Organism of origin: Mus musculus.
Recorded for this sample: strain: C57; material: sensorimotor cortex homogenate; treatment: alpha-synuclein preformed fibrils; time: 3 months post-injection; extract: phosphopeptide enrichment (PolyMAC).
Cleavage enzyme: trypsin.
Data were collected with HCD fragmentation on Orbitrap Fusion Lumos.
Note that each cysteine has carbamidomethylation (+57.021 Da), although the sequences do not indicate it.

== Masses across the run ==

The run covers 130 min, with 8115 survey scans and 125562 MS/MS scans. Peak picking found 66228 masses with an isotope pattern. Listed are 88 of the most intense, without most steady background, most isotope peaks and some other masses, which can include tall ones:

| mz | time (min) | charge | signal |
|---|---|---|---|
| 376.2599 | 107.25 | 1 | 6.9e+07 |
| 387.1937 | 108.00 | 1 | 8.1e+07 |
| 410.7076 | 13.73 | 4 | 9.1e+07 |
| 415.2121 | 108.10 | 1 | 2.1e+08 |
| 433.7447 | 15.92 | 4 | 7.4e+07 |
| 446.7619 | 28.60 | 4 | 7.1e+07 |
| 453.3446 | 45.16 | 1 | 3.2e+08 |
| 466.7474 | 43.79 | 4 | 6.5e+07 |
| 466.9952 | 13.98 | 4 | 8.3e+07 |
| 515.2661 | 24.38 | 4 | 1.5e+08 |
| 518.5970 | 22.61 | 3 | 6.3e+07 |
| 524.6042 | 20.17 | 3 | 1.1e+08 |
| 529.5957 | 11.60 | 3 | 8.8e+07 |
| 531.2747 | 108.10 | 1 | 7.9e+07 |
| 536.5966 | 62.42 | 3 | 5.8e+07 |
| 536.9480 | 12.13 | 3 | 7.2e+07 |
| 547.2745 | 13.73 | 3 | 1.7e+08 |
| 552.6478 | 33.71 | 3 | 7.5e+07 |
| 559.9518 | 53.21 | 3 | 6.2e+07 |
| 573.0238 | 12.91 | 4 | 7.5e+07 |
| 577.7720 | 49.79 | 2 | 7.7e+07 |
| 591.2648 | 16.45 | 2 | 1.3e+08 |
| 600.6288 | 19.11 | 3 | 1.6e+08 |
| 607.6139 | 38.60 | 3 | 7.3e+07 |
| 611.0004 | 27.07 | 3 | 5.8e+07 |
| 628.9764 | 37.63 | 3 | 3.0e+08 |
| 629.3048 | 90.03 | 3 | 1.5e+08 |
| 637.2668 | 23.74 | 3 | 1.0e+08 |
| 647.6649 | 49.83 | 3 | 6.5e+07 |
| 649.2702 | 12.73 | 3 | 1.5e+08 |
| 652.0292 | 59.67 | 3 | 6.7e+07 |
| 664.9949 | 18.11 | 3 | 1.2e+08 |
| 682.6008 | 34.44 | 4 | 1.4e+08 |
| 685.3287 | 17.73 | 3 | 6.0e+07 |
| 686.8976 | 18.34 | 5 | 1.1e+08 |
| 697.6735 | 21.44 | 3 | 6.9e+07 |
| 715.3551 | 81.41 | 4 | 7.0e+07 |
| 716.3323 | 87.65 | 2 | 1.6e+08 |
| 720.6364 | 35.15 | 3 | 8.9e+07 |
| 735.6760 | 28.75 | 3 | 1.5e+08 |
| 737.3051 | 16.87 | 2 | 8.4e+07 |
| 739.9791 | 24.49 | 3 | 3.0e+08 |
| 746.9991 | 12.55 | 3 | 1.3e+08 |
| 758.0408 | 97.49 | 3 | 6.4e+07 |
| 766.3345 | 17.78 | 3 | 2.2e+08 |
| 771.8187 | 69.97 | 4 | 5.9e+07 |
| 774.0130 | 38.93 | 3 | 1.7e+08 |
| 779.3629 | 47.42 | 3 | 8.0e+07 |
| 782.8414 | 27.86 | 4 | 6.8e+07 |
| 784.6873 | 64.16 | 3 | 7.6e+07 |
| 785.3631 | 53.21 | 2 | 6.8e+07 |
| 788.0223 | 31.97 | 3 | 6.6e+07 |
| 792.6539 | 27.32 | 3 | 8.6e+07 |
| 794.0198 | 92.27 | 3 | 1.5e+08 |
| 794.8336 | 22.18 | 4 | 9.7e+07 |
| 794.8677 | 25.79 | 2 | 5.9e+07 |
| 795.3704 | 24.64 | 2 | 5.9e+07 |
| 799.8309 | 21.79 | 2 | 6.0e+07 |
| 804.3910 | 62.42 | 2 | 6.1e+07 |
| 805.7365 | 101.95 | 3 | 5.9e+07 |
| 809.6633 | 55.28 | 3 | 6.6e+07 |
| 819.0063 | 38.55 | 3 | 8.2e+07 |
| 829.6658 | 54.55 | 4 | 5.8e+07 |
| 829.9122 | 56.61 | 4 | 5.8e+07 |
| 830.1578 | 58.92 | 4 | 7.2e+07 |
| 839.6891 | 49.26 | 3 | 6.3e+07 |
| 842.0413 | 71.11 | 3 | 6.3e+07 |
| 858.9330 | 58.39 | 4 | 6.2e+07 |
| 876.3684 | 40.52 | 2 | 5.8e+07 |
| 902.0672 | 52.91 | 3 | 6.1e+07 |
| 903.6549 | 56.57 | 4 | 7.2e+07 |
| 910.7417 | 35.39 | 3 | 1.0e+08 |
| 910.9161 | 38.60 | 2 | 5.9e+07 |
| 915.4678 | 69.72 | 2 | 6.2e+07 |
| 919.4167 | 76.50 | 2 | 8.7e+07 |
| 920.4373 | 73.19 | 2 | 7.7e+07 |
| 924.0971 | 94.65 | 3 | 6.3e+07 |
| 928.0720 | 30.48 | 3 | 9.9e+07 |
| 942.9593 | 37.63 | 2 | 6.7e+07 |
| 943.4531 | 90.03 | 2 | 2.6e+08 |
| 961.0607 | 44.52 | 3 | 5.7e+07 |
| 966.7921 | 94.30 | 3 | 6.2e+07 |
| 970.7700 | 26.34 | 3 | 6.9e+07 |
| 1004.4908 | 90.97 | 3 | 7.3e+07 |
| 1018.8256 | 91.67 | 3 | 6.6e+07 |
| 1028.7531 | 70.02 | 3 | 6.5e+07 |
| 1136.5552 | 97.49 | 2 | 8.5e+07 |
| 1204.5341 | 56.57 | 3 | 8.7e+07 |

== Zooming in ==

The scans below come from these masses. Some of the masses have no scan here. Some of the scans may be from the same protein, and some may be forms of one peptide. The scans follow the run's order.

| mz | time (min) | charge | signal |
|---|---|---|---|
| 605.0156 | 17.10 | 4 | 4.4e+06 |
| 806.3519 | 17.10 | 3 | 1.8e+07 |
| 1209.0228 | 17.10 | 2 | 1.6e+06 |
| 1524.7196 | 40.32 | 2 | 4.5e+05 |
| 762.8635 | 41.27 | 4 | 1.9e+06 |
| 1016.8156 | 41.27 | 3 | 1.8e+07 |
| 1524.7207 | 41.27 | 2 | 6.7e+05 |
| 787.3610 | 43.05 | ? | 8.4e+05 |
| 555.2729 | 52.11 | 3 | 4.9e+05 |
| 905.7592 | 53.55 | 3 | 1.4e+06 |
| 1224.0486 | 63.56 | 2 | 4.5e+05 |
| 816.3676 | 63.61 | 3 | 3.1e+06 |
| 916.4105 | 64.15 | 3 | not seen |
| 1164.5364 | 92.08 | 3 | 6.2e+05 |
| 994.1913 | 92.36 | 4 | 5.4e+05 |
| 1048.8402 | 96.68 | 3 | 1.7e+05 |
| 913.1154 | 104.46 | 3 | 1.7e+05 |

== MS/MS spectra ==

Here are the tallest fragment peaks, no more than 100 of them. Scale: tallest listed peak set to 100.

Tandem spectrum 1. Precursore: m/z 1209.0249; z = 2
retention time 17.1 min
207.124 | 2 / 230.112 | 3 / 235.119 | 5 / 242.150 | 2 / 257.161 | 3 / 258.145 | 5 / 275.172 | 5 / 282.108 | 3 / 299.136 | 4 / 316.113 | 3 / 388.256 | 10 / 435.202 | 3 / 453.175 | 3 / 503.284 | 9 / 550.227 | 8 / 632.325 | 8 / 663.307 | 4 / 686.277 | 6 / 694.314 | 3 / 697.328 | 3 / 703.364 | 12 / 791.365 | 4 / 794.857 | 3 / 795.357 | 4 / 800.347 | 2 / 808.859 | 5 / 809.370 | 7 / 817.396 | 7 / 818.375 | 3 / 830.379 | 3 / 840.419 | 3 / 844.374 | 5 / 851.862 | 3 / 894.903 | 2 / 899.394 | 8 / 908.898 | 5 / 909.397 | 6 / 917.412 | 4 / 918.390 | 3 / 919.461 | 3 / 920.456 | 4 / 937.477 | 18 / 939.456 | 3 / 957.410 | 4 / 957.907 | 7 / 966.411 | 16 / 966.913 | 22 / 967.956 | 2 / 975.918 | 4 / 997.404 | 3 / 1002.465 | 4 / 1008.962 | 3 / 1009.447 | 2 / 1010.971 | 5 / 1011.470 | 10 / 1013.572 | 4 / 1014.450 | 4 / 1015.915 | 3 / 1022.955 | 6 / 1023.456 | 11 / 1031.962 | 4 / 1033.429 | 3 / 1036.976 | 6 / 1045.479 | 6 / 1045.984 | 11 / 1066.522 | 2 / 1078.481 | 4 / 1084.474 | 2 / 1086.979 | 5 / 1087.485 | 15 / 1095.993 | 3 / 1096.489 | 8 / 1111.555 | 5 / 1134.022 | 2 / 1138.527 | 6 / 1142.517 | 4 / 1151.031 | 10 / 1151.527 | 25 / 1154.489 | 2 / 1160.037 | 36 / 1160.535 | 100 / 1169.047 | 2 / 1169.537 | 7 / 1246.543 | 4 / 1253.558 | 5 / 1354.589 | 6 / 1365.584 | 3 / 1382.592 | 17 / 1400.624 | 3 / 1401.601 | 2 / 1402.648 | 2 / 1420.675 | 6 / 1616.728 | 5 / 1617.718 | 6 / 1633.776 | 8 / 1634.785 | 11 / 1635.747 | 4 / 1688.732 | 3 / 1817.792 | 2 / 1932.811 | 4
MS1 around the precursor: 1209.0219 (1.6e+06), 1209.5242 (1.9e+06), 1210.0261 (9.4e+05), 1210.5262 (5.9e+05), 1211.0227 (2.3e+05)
Peptide candidates:
1. TQS[+79.9663]SGQDGRPQEEPHAEDLQK (95%)
Protein: Phosphatidylinositol 4-phosphate 5-kinase type-1 gamma (Pip5k1c, O70161)
Interpreted peaks:
ion	m/z
y2	275.172
y3	388.256
y4	503.284
y5	632.325
y6	703.364
y7	840.419
y8	937.477
y9	1066.522
y12	1420.675
y14	1633.776
y14(2+)	817.396
y18(2+)	1010.971
b2	230.112
y2-H2O	257.161
y2-NH3	258.145
y8-H2O	919.461
y8-NH3	920.456
y12-H2O	1402.648
y18-NH3(2+)	1002.465
y19-H3PO4(2+)	1045.479
b3-H3PO4	299.136
b7-H3PO4	686.277
b9-H3PO4	899.394
b12-H3PO4	1253.558
b13-H3PO4	1382.592
b15-H3PO4(2+)	808.859
b16-H3PO4(2+)	844.374
b17-H3PO4(2+)	908.898
b18-H3PO4(2+)	966.411
b19-H3PO4(2+)	1022.955
b20-H3PO4(2+)	1086.979
precursor-H3PO4(2+)	1160.037
internal-AED	316.113
internal-EPHA	435.202
internal-HAED	453.175
internal-PHAED	550.227
internal-PHAEDL	663.307
b17-H3PO4(2+) iso1	909.397
b18-H3PO4(2+) iso1	966.913
y18(2+) iso1	1011.470
b19-H3PO4(2+) iso1	1023.456
y19-H3PO4(2+) iso1	1045.984
y14 iso1	1634.785

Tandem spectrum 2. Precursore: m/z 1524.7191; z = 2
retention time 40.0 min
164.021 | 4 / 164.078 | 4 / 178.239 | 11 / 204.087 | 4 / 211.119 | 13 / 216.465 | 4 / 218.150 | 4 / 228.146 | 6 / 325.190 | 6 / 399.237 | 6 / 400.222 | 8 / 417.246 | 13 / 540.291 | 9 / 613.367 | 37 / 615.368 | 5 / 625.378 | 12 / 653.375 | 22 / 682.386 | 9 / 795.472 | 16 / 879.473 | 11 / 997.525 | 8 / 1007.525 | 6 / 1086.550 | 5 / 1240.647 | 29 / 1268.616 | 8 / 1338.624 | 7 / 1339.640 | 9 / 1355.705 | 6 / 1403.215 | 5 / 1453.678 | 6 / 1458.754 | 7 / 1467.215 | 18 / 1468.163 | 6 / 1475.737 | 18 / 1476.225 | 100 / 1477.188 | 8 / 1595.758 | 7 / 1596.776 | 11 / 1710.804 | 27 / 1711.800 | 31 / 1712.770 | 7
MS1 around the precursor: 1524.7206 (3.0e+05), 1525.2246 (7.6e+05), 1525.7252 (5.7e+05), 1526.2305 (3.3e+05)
Peptide candidates:
1. ARPSQLPEQSSSAQQN[+0.9840]GS[+79.9663]VSDISPVQAAK (80%)
2. ARPSQLPEQSSSAQQNGSVSDIS[+79.9663]PVQAAK with an M+1 precursor (10%)
Protein: Isoform 1 of Kinesin-like protein KIF2A (Kif2a, P28740-1) (or a close relative)
Interpreted peaks under the best match:
ion	m/z
y2	218.150
y4	417.246
y6	613.367
y13	1338.624
y14	1453.678
b2	228.146
b5	540.291
b6	653.375
b8	879.473
b9	1007.525
b12	1268.616
b13	1339.640
b15	1595.758
b16	1710.804
y4-H2O	399.237
y4-NH3	400.222
y7-H2O	682.386
y8-H2O	795.472
y10-H2O	997.525
y13-H3PO4	1240.647
y14-H3PO4	1355.705
b2-NH3	211.119
a6	625.378
precursor-H3PO4(2+)	1475.737
internal-PVQ	325.190
b16 iso1	1711.800

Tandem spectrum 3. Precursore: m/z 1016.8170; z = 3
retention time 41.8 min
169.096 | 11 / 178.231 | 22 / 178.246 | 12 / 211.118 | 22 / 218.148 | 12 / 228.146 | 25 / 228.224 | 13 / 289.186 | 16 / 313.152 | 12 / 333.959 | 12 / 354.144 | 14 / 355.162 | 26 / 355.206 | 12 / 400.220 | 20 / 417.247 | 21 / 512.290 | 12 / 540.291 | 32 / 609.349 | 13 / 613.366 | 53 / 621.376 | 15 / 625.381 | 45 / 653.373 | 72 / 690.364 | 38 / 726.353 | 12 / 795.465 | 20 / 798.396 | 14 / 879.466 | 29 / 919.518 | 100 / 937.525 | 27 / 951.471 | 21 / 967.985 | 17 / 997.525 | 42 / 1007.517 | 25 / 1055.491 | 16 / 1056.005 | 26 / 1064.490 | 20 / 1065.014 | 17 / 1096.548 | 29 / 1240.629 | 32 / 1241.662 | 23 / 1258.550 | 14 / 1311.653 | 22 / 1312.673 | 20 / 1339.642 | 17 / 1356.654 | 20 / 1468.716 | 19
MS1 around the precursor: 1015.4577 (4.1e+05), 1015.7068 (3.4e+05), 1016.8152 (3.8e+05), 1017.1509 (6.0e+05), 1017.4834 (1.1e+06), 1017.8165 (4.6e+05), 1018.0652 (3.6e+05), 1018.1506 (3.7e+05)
Peptide candidates:
1. ARPSQLPEQSSSAQQNGSVSDIS[+79.9663]PVQAAK with an M+1 precursor (98%)
Protein: Isoform 1 of Kinesin-like protein KIF2A (Kif2a, P28740-1) (or a close relative)
Interpreted peaks:
ion	m/z
y2	218.148
y3	289.186
y4	417.247
y6	613.366
b2	228.146
b5	540.291
b6	653.373
b8	879.466
b9	1007.517
b13	1339.642
b15(2+)	798.396
y4-NH3	400.220
y8-H3PO4	795.465
y10-H3PO4	997.525
y13-H3PO4	1240.629
b2-NH3	211.118
b19-H2O(2+)	967.985
a5	512.290
a6	625.381
internal-PSQ	313.152
internal-PEQ	355.162

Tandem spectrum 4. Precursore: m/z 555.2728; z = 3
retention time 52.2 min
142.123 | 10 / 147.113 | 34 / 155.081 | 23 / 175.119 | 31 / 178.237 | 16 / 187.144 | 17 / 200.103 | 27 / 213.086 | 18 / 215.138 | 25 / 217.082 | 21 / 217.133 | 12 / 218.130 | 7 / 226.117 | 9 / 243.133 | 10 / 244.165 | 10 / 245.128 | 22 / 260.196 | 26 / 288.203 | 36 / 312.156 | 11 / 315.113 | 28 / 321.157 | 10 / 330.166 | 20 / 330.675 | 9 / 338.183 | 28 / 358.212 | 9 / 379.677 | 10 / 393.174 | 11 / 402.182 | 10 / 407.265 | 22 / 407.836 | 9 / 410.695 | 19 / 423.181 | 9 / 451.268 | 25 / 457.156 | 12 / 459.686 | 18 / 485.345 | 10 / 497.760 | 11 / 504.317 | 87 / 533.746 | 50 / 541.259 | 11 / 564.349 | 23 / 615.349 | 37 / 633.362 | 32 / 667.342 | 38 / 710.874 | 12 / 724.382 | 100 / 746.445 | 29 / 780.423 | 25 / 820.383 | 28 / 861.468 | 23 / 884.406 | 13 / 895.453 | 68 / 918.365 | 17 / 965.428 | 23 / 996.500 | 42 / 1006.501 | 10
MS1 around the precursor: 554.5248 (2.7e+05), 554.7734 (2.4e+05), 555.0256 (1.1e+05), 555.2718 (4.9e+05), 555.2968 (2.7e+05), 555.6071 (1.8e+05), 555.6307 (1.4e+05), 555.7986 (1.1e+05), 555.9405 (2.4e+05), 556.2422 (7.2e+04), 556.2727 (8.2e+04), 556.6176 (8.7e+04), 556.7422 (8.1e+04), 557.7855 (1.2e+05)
Peptide candidates:
1. KKYS[+79.9663]DTDIEPFLK (90%)
2. KKYSDT[+79.9663]DIEPFLK (5%)
Protein: Cytoskeleton-associated protein 5 (Ckap5, A2AGT5)
Interpreted peaks under the best match:
ion	m/z
y1	147.113
y2	260.196
y3	407.265
y4	504.317
y5	633.362
y6	746.445
y7	861.468
b7	918.365
b7(2+)	459.686
y5-H2O	615.349
b7-H3PO4	820.383
b7-H3PO4(2+)	410.695
internal-TDI-H2O	312.156
internal-TDI	330.166
internal-PFL	358.212

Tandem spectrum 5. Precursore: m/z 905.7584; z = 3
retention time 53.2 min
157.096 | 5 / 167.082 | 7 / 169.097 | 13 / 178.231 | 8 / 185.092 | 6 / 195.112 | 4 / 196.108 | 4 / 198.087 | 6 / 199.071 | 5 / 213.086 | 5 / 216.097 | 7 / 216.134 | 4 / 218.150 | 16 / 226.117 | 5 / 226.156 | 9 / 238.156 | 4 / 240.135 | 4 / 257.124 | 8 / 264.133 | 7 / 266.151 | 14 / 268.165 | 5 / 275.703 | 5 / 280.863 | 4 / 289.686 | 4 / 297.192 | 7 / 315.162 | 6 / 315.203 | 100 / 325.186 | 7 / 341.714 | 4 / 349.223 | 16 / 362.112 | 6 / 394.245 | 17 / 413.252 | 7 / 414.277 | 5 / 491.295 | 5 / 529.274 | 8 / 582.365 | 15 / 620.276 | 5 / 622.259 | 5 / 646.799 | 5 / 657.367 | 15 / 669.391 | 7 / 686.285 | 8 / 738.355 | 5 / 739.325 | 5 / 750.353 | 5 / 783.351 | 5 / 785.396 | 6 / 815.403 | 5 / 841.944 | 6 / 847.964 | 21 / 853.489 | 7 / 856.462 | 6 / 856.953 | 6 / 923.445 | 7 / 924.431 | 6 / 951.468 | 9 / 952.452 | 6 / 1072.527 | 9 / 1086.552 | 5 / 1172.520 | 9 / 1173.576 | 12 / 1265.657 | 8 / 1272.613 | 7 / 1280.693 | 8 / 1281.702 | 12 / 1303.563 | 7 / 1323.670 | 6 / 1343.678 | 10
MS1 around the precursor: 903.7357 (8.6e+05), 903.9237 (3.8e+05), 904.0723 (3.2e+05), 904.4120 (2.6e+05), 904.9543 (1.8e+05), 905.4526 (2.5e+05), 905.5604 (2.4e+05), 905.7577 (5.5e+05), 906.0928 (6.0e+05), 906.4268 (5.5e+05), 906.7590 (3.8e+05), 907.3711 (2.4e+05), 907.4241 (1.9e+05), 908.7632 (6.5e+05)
Peptide candidates:
1. KPPAPPS[+79.9663]PVQSQS[+79.9663]PSTNWSPAVPAK (70%)
2. KPPAPPS[+79.9663]PVQSQSPS[+79.9663]TNWSPAVPAK (10%)
3. KPPAPPS[+79.9663]PVQSQSPST[+79.9663]NWSPAVPAK (5%)
Protein: Serine/arginine repetitive matrix protein 1 (Srrm1, Q52KI8)
Interpreted peaks under the best match:
ion	m/z
y2	218.150
y3	315.203
y4	414.277
y6	582.365
y7	669.391
b2	226.156
b4	394.245
b5	491.295
b9	951.468
y3-H2O	297.192
y13-H3PO4	1323.670
y17-H2O(2+)	923.445
b7-H3PO4	657.367
b9-H3PO4	853.489
internal-PPA	266.151
internal-PAV	268.165
internal-PVQ	325.186
internal-PPS[+79.9663]	362.112

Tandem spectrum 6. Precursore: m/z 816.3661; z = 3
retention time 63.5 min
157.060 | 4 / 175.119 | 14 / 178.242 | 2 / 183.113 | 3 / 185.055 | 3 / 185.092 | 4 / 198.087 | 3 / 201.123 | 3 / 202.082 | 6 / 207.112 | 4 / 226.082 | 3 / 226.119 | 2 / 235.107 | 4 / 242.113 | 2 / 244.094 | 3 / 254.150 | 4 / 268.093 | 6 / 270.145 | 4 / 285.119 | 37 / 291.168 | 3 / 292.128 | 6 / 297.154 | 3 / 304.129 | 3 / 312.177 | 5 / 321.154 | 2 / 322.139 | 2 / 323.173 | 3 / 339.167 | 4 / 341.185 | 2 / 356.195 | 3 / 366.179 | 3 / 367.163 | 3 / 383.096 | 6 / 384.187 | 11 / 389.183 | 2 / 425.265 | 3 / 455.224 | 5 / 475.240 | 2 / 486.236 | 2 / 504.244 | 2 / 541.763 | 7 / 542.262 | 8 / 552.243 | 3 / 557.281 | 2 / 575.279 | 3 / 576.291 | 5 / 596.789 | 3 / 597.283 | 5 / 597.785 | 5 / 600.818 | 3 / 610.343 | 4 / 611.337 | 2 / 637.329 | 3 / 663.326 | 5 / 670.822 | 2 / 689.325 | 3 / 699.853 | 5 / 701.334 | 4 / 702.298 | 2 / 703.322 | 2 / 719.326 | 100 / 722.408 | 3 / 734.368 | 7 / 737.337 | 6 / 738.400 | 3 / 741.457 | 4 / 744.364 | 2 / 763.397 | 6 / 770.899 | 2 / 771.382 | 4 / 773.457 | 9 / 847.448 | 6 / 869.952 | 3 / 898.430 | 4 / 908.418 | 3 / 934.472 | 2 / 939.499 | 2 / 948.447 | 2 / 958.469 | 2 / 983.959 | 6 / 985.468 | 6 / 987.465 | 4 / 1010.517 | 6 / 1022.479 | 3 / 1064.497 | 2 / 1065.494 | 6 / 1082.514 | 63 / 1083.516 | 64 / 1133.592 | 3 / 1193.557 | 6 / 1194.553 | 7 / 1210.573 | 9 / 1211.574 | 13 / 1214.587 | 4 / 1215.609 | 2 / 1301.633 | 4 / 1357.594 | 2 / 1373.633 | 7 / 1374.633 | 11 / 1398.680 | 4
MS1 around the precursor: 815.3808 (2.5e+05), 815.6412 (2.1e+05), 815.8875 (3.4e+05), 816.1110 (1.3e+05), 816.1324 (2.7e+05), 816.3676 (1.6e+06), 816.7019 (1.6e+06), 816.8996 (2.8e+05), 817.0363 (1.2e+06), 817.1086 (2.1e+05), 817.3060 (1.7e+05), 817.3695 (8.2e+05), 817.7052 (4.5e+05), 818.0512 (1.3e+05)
Peptide candidates:
1. SNT[+79.9663]VASFSSLYQPSCQGQLHR (85%)
2. S[+79.9663]NTVASFSSLYQPSCQGQLHR (5%)
Protein: Tuberin (Tsc2, Q61037)
Interpreted peaks under the best match:
ion	m/z
y1	175.119
y2	312.177
y3	425.265
y5	610.343
y6	738.400
y7	898.430
y8	985.468
y9	1082.514
y9(2+)	541.763
y10	1210.573
y11	1373.633
b2	202.082
b3	383.096
y9-H2O	1064.497
y9-NH3	1065.494
y10-NH3	1193.557
y10-H2O(2+)	596.789
y10-NH3(2+)	597.283
b2-NH3	185.055
b3-H3PO4	285.119
b4-H3PO4	384.187
b5-H3PO4	455.224
b7-H3PO4	689.325
internal-SFS-H2O	304.129
internal-SFS	322.139
internal-YQP	389.183
y9(2+) iso1	542.262
y10-NH3(2+) iso1	597.785
y9 iso1	1083.516
y10-NH3 iso1	1194.553
Probable co-eluting peptide: YAPSGFYIASGDISGK [z=2] - b2 235.107, y3 291.168, y7 663.326, y8 734.368, y9 847.448, y10 1010.517, y13 1301.633, y14 1398.680

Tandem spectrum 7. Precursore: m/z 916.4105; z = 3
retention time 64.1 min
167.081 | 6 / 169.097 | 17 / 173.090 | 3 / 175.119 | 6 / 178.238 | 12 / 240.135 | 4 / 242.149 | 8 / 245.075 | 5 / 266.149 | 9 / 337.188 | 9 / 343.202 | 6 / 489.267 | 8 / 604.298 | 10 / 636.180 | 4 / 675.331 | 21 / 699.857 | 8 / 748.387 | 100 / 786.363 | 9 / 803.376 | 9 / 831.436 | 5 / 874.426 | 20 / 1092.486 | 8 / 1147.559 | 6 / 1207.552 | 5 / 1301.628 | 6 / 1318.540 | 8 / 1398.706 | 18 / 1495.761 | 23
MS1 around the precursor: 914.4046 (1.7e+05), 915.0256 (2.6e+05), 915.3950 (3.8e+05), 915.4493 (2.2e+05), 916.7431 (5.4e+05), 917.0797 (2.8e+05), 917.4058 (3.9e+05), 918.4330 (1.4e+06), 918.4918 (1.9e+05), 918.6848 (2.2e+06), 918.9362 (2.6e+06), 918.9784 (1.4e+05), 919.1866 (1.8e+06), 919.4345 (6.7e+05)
Peptide candidates:
1. IQTS[+79.9663]LTSASLGSADENSMAQADDNLK (20%)
2. IQTSLTSAS[+79.9663]LGSADENSMAQADDNLK (15%)
3. IQTSLTSASLGS[+79.9663]ADENSMAQADDNLK (15%)
4. IQTSLTS[+79.9663]ASLGSADENSMAQADDNLK (15%)
Protein: Tuberin (Tsc2, Q61037), if the peptide is right
Interpreted peaks under the best match:
ion	m/z
y4	489.267
y5	604.298
y6	675.331
y7	803.376
y8	874.426
y10	1092.486
b2	242.149
b3	343.202
y7-NH3	786.363
y12-NH3	1318.540

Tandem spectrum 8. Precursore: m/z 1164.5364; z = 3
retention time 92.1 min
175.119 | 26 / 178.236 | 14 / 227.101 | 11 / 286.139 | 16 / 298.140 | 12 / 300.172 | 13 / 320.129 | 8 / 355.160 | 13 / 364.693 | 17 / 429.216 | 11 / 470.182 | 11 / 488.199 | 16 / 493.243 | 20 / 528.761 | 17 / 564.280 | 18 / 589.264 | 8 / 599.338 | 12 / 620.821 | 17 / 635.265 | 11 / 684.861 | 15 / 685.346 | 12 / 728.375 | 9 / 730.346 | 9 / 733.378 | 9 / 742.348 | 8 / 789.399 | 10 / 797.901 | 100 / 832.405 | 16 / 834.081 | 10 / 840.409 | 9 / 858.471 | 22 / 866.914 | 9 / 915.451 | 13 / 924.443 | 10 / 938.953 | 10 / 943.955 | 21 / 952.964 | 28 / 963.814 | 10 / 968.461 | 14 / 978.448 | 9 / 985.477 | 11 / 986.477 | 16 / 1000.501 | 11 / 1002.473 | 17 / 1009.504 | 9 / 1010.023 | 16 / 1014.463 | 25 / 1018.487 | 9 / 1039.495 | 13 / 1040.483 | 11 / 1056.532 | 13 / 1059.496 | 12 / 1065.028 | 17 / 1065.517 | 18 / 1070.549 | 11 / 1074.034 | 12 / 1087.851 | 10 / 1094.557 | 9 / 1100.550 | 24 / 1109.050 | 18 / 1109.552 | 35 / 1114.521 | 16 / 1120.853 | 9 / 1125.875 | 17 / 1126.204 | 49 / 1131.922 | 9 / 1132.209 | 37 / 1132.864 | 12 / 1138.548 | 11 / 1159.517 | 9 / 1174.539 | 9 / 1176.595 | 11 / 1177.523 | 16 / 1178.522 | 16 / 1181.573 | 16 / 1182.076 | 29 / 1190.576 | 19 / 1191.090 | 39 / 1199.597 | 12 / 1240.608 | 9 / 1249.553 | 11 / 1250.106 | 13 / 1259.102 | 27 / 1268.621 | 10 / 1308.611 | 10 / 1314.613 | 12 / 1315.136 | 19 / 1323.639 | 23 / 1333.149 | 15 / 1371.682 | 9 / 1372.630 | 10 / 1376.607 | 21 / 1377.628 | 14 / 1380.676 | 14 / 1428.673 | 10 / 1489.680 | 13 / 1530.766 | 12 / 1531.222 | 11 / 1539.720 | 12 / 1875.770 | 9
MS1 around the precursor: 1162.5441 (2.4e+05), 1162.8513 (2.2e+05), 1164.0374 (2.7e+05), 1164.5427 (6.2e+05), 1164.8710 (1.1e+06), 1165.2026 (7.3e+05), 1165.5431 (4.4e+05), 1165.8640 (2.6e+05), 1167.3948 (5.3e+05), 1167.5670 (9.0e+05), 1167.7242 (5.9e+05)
Peptide candidates:
1. DSLGDFIEHYAQLGPSS[+79.9663]PEQLAAGAEEGGGPRR (95%)
Protein: Transcriptional regulator protein Pur-beta (Purb, O35295)
Interpreted peaks:
ion	m/z
y1	175.119
y6	599.338
y6(2+)	300.172
y7	728.375
y7(2+)	364.693
y8(2+)	429.216
y10	985.477
y10(2+)	493.243
y11	1056.532
y11(2+)	528.761
y12(2+)	564.280
y13(2+)	620.821
y14(2+)	684.861
y16(2+)	797.901
y26(2+)	1372.630
b5	488.199
b6	635.265
b9	1014.463
b10	1177.523
b10(2+)	589.264
b12	1376.607
b13	1489.680
y8-NH3	840.409
y10-NH3	968.461
y11-NH3	1039.495
y12-H2O	1109.552
y16-NH3(2+)	789.399
y17-H3PO4(2+)	832.405
y19-H3PO4(2+)	924.443
y20-H3PO4(2+)	952.964
y21-H3PO4(2+)	1009.504
y23-H3PO4(2+)	1109.050
y24-H3PO4(2+)	1190.576
y25-H3PO4(2+)	1259.102
y26-H3PO4(2+)	1323.639
y30-H3PO4(2+)	1539.720
b3-H2O	298.140
b4-H2O	355.160
b5-H2O	470.182
b7-H2O	730.346
b10-H2O	1159.517
internal-PE	227.101
internal-LGD	286.139
b10 iso1	1178.522

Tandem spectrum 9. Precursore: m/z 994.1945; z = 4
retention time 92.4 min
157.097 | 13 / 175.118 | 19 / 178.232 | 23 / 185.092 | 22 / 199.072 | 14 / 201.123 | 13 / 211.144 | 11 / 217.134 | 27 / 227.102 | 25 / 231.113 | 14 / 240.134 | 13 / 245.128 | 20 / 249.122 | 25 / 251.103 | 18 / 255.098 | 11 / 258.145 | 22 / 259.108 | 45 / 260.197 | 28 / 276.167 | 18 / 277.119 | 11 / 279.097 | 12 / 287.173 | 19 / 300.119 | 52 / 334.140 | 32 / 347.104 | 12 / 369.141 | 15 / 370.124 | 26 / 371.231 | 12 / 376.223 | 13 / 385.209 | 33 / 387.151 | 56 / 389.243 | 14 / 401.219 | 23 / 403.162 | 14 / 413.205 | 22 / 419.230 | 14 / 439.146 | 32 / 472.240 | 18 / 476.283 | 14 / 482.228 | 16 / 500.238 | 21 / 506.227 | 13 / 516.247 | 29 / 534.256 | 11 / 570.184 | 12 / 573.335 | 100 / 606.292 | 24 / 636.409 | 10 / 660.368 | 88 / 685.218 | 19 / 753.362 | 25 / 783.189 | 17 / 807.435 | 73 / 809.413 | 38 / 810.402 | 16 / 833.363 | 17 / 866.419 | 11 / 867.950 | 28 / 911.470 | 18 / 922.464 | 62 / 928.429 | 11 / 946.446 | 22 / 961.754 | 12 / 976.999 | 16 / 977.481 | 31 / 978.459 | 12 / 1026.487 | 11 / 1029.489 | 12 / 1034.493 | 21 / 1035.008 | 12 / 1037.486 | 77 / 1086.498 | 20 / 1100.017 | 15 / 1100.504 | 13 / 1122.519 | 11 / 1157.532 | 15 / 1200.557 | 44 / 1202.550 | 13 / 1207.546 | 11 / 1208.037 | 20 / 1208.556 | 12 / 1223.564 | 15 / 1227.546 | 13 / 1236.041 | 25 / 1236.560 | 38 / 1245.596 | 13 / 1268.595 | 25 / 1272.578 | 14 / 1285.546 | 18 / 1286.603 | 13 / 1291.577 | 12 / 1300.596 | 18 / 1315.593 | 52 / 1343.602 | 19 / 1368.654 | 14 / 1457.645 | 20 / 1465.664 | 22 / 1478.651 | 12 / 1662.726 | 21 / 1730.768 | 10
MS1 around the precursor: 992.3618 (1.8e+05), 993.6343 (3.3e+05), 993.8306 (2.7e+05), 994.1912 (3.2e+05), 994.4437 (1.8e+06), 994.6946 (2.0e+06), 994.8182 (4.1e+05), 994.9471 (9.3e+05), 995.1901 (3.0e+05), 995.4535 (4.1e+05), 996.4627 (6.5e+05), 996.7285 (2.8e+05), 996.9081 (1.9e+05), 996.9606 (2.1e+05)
Peptide candidates:
1. EFGISPSDIPFSQGGGSRPDLS[+79.9663]PSYDYDDFSPSITR (75%)
2. EFGISPSDIPFSQGGGS[+79.9663]RPDLSPSYDYDDFSPSITR (20%)
Protein: Isoform 1 of Kinesin-like protein KIF2A (Kif2a, P28740-1)
Interpreted peaks under the best match:
ion	m/z
y1	175.118
y2	276.167
y4	476.283
y5	573.335
y5(2+)	287.173
y6	660.368
y7	807.435
y8	922.464
y9	1037.486
y10	1200.557
y11	1315.593
y12	1478.651
y14	1662.726
b2	277.119
b3	334.140
b5	534.256
b8	833.363
b9	946.446
y22-H3PO4(2+)	1207.546
y23-H3PO4(2+)	1236.041
y25-H3PO4(2+)	1343.602
y27-H3PO4(2+)	1465.664
b2-H2O	259.108
b5-H2O	516.247
b9-H2O	928.429
a2	249.122
internal-GIS-H2O	240.134
internal-GIS	258.145
internal-PSD	300.119
internal-ISPS	385.209
internal-SPSD	387.151
internal-PSDI	413.205

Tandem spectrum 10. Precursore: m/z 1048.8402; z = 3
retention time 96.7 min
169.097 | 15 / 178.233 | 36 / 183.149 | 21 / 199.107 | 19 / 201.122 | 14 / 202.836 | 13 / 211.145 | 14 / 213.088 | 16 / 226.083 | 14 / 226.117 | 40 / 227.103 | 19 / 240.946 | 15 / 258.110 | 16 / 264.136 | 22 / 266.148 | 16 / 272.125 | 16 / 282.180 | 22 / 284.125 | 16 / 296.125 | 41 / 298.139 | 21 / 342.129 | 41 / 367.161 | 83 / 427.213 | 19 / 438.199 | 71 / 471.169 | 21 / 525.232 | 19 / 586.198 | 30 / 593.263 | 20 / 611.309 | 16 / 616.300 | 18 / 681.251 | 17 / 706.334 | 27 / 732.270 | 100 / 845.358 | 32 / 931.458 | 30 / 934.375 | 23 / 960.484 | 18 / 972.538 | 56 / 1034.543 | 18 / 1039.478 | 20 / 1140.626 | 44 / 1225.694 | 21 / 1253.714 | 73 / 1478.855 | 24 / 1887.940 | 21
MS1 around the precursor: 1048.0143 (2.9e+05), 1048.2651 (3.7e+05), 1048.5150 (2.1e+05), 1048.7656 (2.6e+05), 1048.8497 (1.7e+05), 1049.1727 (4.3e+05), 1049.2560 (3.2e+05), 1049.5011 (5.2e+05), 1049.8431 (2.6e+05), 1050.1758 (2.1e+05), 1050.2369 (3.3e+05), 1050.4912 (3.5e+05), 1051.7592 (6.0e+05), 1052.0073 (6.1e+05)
Peptide candidates:
1. APLPPPLPEEVIPQPDSS[+79.9663]LEILPEDEDGA (50%)
2. APLPPPLPEEVIPQPDS[+79.9663]SLEILPEDEDGA (40%)
Protein: TBC1 domain family member 17 (Tbc1d17, Q8BYH7)
Interpreted peaks under the best match:
ion	m/z
y7	732.270
y8	845.358
b2	169.097
b3	282.180
b11	1140.626
b12	1253.714
b14	1478.855
internal-PED	342.129
internal-PQPD	438.199
internal-PEDE	471.169
internal-PQPDS	525.232
internal-PEDED	586.198

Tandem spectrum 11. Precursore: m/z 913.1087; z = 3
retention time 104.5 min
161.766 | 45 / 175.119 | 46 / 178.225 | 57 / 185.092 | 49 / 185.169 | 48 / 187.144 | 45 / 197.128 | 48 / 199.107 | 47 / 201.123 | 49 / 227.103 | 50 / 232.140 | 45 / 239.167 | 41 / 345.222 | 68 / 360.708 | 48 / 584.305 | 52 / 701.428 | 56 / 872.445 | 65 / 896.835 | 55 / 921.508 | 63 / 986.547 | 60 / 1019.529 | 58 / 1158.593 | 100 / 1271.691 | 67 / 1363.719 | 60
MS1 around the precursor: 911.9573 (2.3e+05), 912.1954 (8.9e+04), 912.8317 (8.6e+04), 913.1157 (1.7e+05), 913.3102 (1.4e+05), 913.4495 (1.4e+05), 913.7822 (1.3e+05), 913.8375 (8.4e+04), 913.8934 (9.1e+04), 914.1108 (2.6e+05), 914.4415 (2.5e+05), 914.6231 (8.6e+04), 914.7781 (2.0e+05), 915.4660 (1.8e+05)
Peptide candidates:
1. SSSS[+79.9663]PELQTLQDILGDLGDKIDIGR (55%)
2. SS[+79.9663]SSPELQTLQDILGDLGDKIDIGR (15%)
3. SSS[+79.9663]SPELQTLQDILGDLGDKIDIGR (10%)
4. S[+79.9663]SSSPELQTLQDILGDLGDKIDIGR (10%)
Protein: Tuberin (Tsc2, Q61037)
Interpreted peaks under the best match:
ion	m/z
y1	175.119
y2	232.140
y3	345.222
y6	701.428
y9	986.547
y11	1158.593
y12	1271.691
y17(2+)	921.508

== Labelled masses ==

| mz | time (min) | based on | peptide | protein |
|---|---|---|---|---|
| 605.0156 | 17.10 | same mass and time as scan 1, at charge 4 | TQS[+79.9663]SGQDGRPQEEPHAEDLQK | Pip5k1c |
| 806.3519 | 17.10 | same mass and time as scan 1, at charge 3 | TQS[+79.9663]SGQDGRPQEEPHAEDLQK | Pip5k1c |
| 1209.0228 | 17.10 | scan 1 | TQS[+79.9663]SGQDGRPQEEPHAEDLQK | Pip5k1c |
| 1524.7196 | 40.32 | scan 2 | ARPSQLPEQSSSAQQN[+0.9840]GS[+79.9663]VSDISPVQAAK (modification uncertain) | Kif2a (or a close relative) |
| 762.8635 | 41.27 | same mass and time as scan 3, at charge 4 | ARPSQLPEQSSSAQQNGSVSDIS[+79.9663]PVQAAK with an M+1 precursor | Kif2a (or a close relative) |
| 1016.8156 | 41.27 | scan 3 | ARPSQLPEQSSSAQQNGSVSDIS[+79.9663]PVQAAK with an M+1 precursor | Kif2a (or a close relative) |
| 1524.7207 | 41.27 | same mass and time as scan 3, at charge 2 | ARPSQLPEQSSSAQQNGSVSDIS[+79.9663]PVQAAK with an M+1 precursor | Kif2a (or a close relative) |
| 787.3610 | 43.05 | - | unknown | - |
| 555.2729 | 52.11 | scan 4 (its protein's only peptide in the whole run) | KKYS[+79.9663]DTDIEPFLK (site uncertain) | Ckap5 (rests on one peptide) |
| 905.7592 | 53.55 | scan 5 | KPPAPPS[+79.9663]PVQSQS[+79.9663]PSTNWSPAVPAK (site uncertain) | Srrm1 |
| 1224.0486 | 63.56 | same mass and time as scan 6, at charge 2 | SNT[+79.9663]VASFSSLYQPSCQGQLHR (site uncertain) | Tsc2 |
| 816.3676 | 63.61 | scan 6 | SNT[+79.9663]VASFSSLYQPSCQGQLHR (site uncertain) | Tsc2 |
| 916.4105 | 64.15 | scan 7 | IQTS[+79.9663]LTSASLGSADENSMAQADDNLK (only a guess) | Tsc2, if the peptide is right |
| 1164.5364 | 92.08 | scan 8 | DSLGDFIEHYAQLGPSS[+79.9663]PEQLAAGAEEGGGPRR | Purb |
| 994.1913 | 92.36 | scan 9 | EFGISPSDIPFSQGGGSRPDLS[+79.9663]PSYDYDDFSPSITR (site uncertain) | Kif2a |
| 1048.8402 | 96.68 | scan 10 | APLPPPLPEEVIPQPDSS[+79.9663]LEILPEDEDGA (site uncertain) | Tbc1d17 |
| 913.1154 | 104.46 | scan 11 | SSSS[+79.9663]PELQTLQDILGDLGDKIDIGR (site uncertain) | Tsc2 |

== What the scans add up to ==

- Scans 2, 3 and 9: 2 peptides of Isoform 1 of Kinesin-like protein KIF2A (Kif2a, P28740-1). These scans cover residues 90-118 and 524-559 of its 716 residues. 1 of the peptides could also come from a close relative.
- Scans 6 and 11: 2 peptides of Tuberin (Tsc2, Q61037). These scans cover residues 1268-1288 and 1386-1410 of its 1814 residues. Scan 7 may belong here too.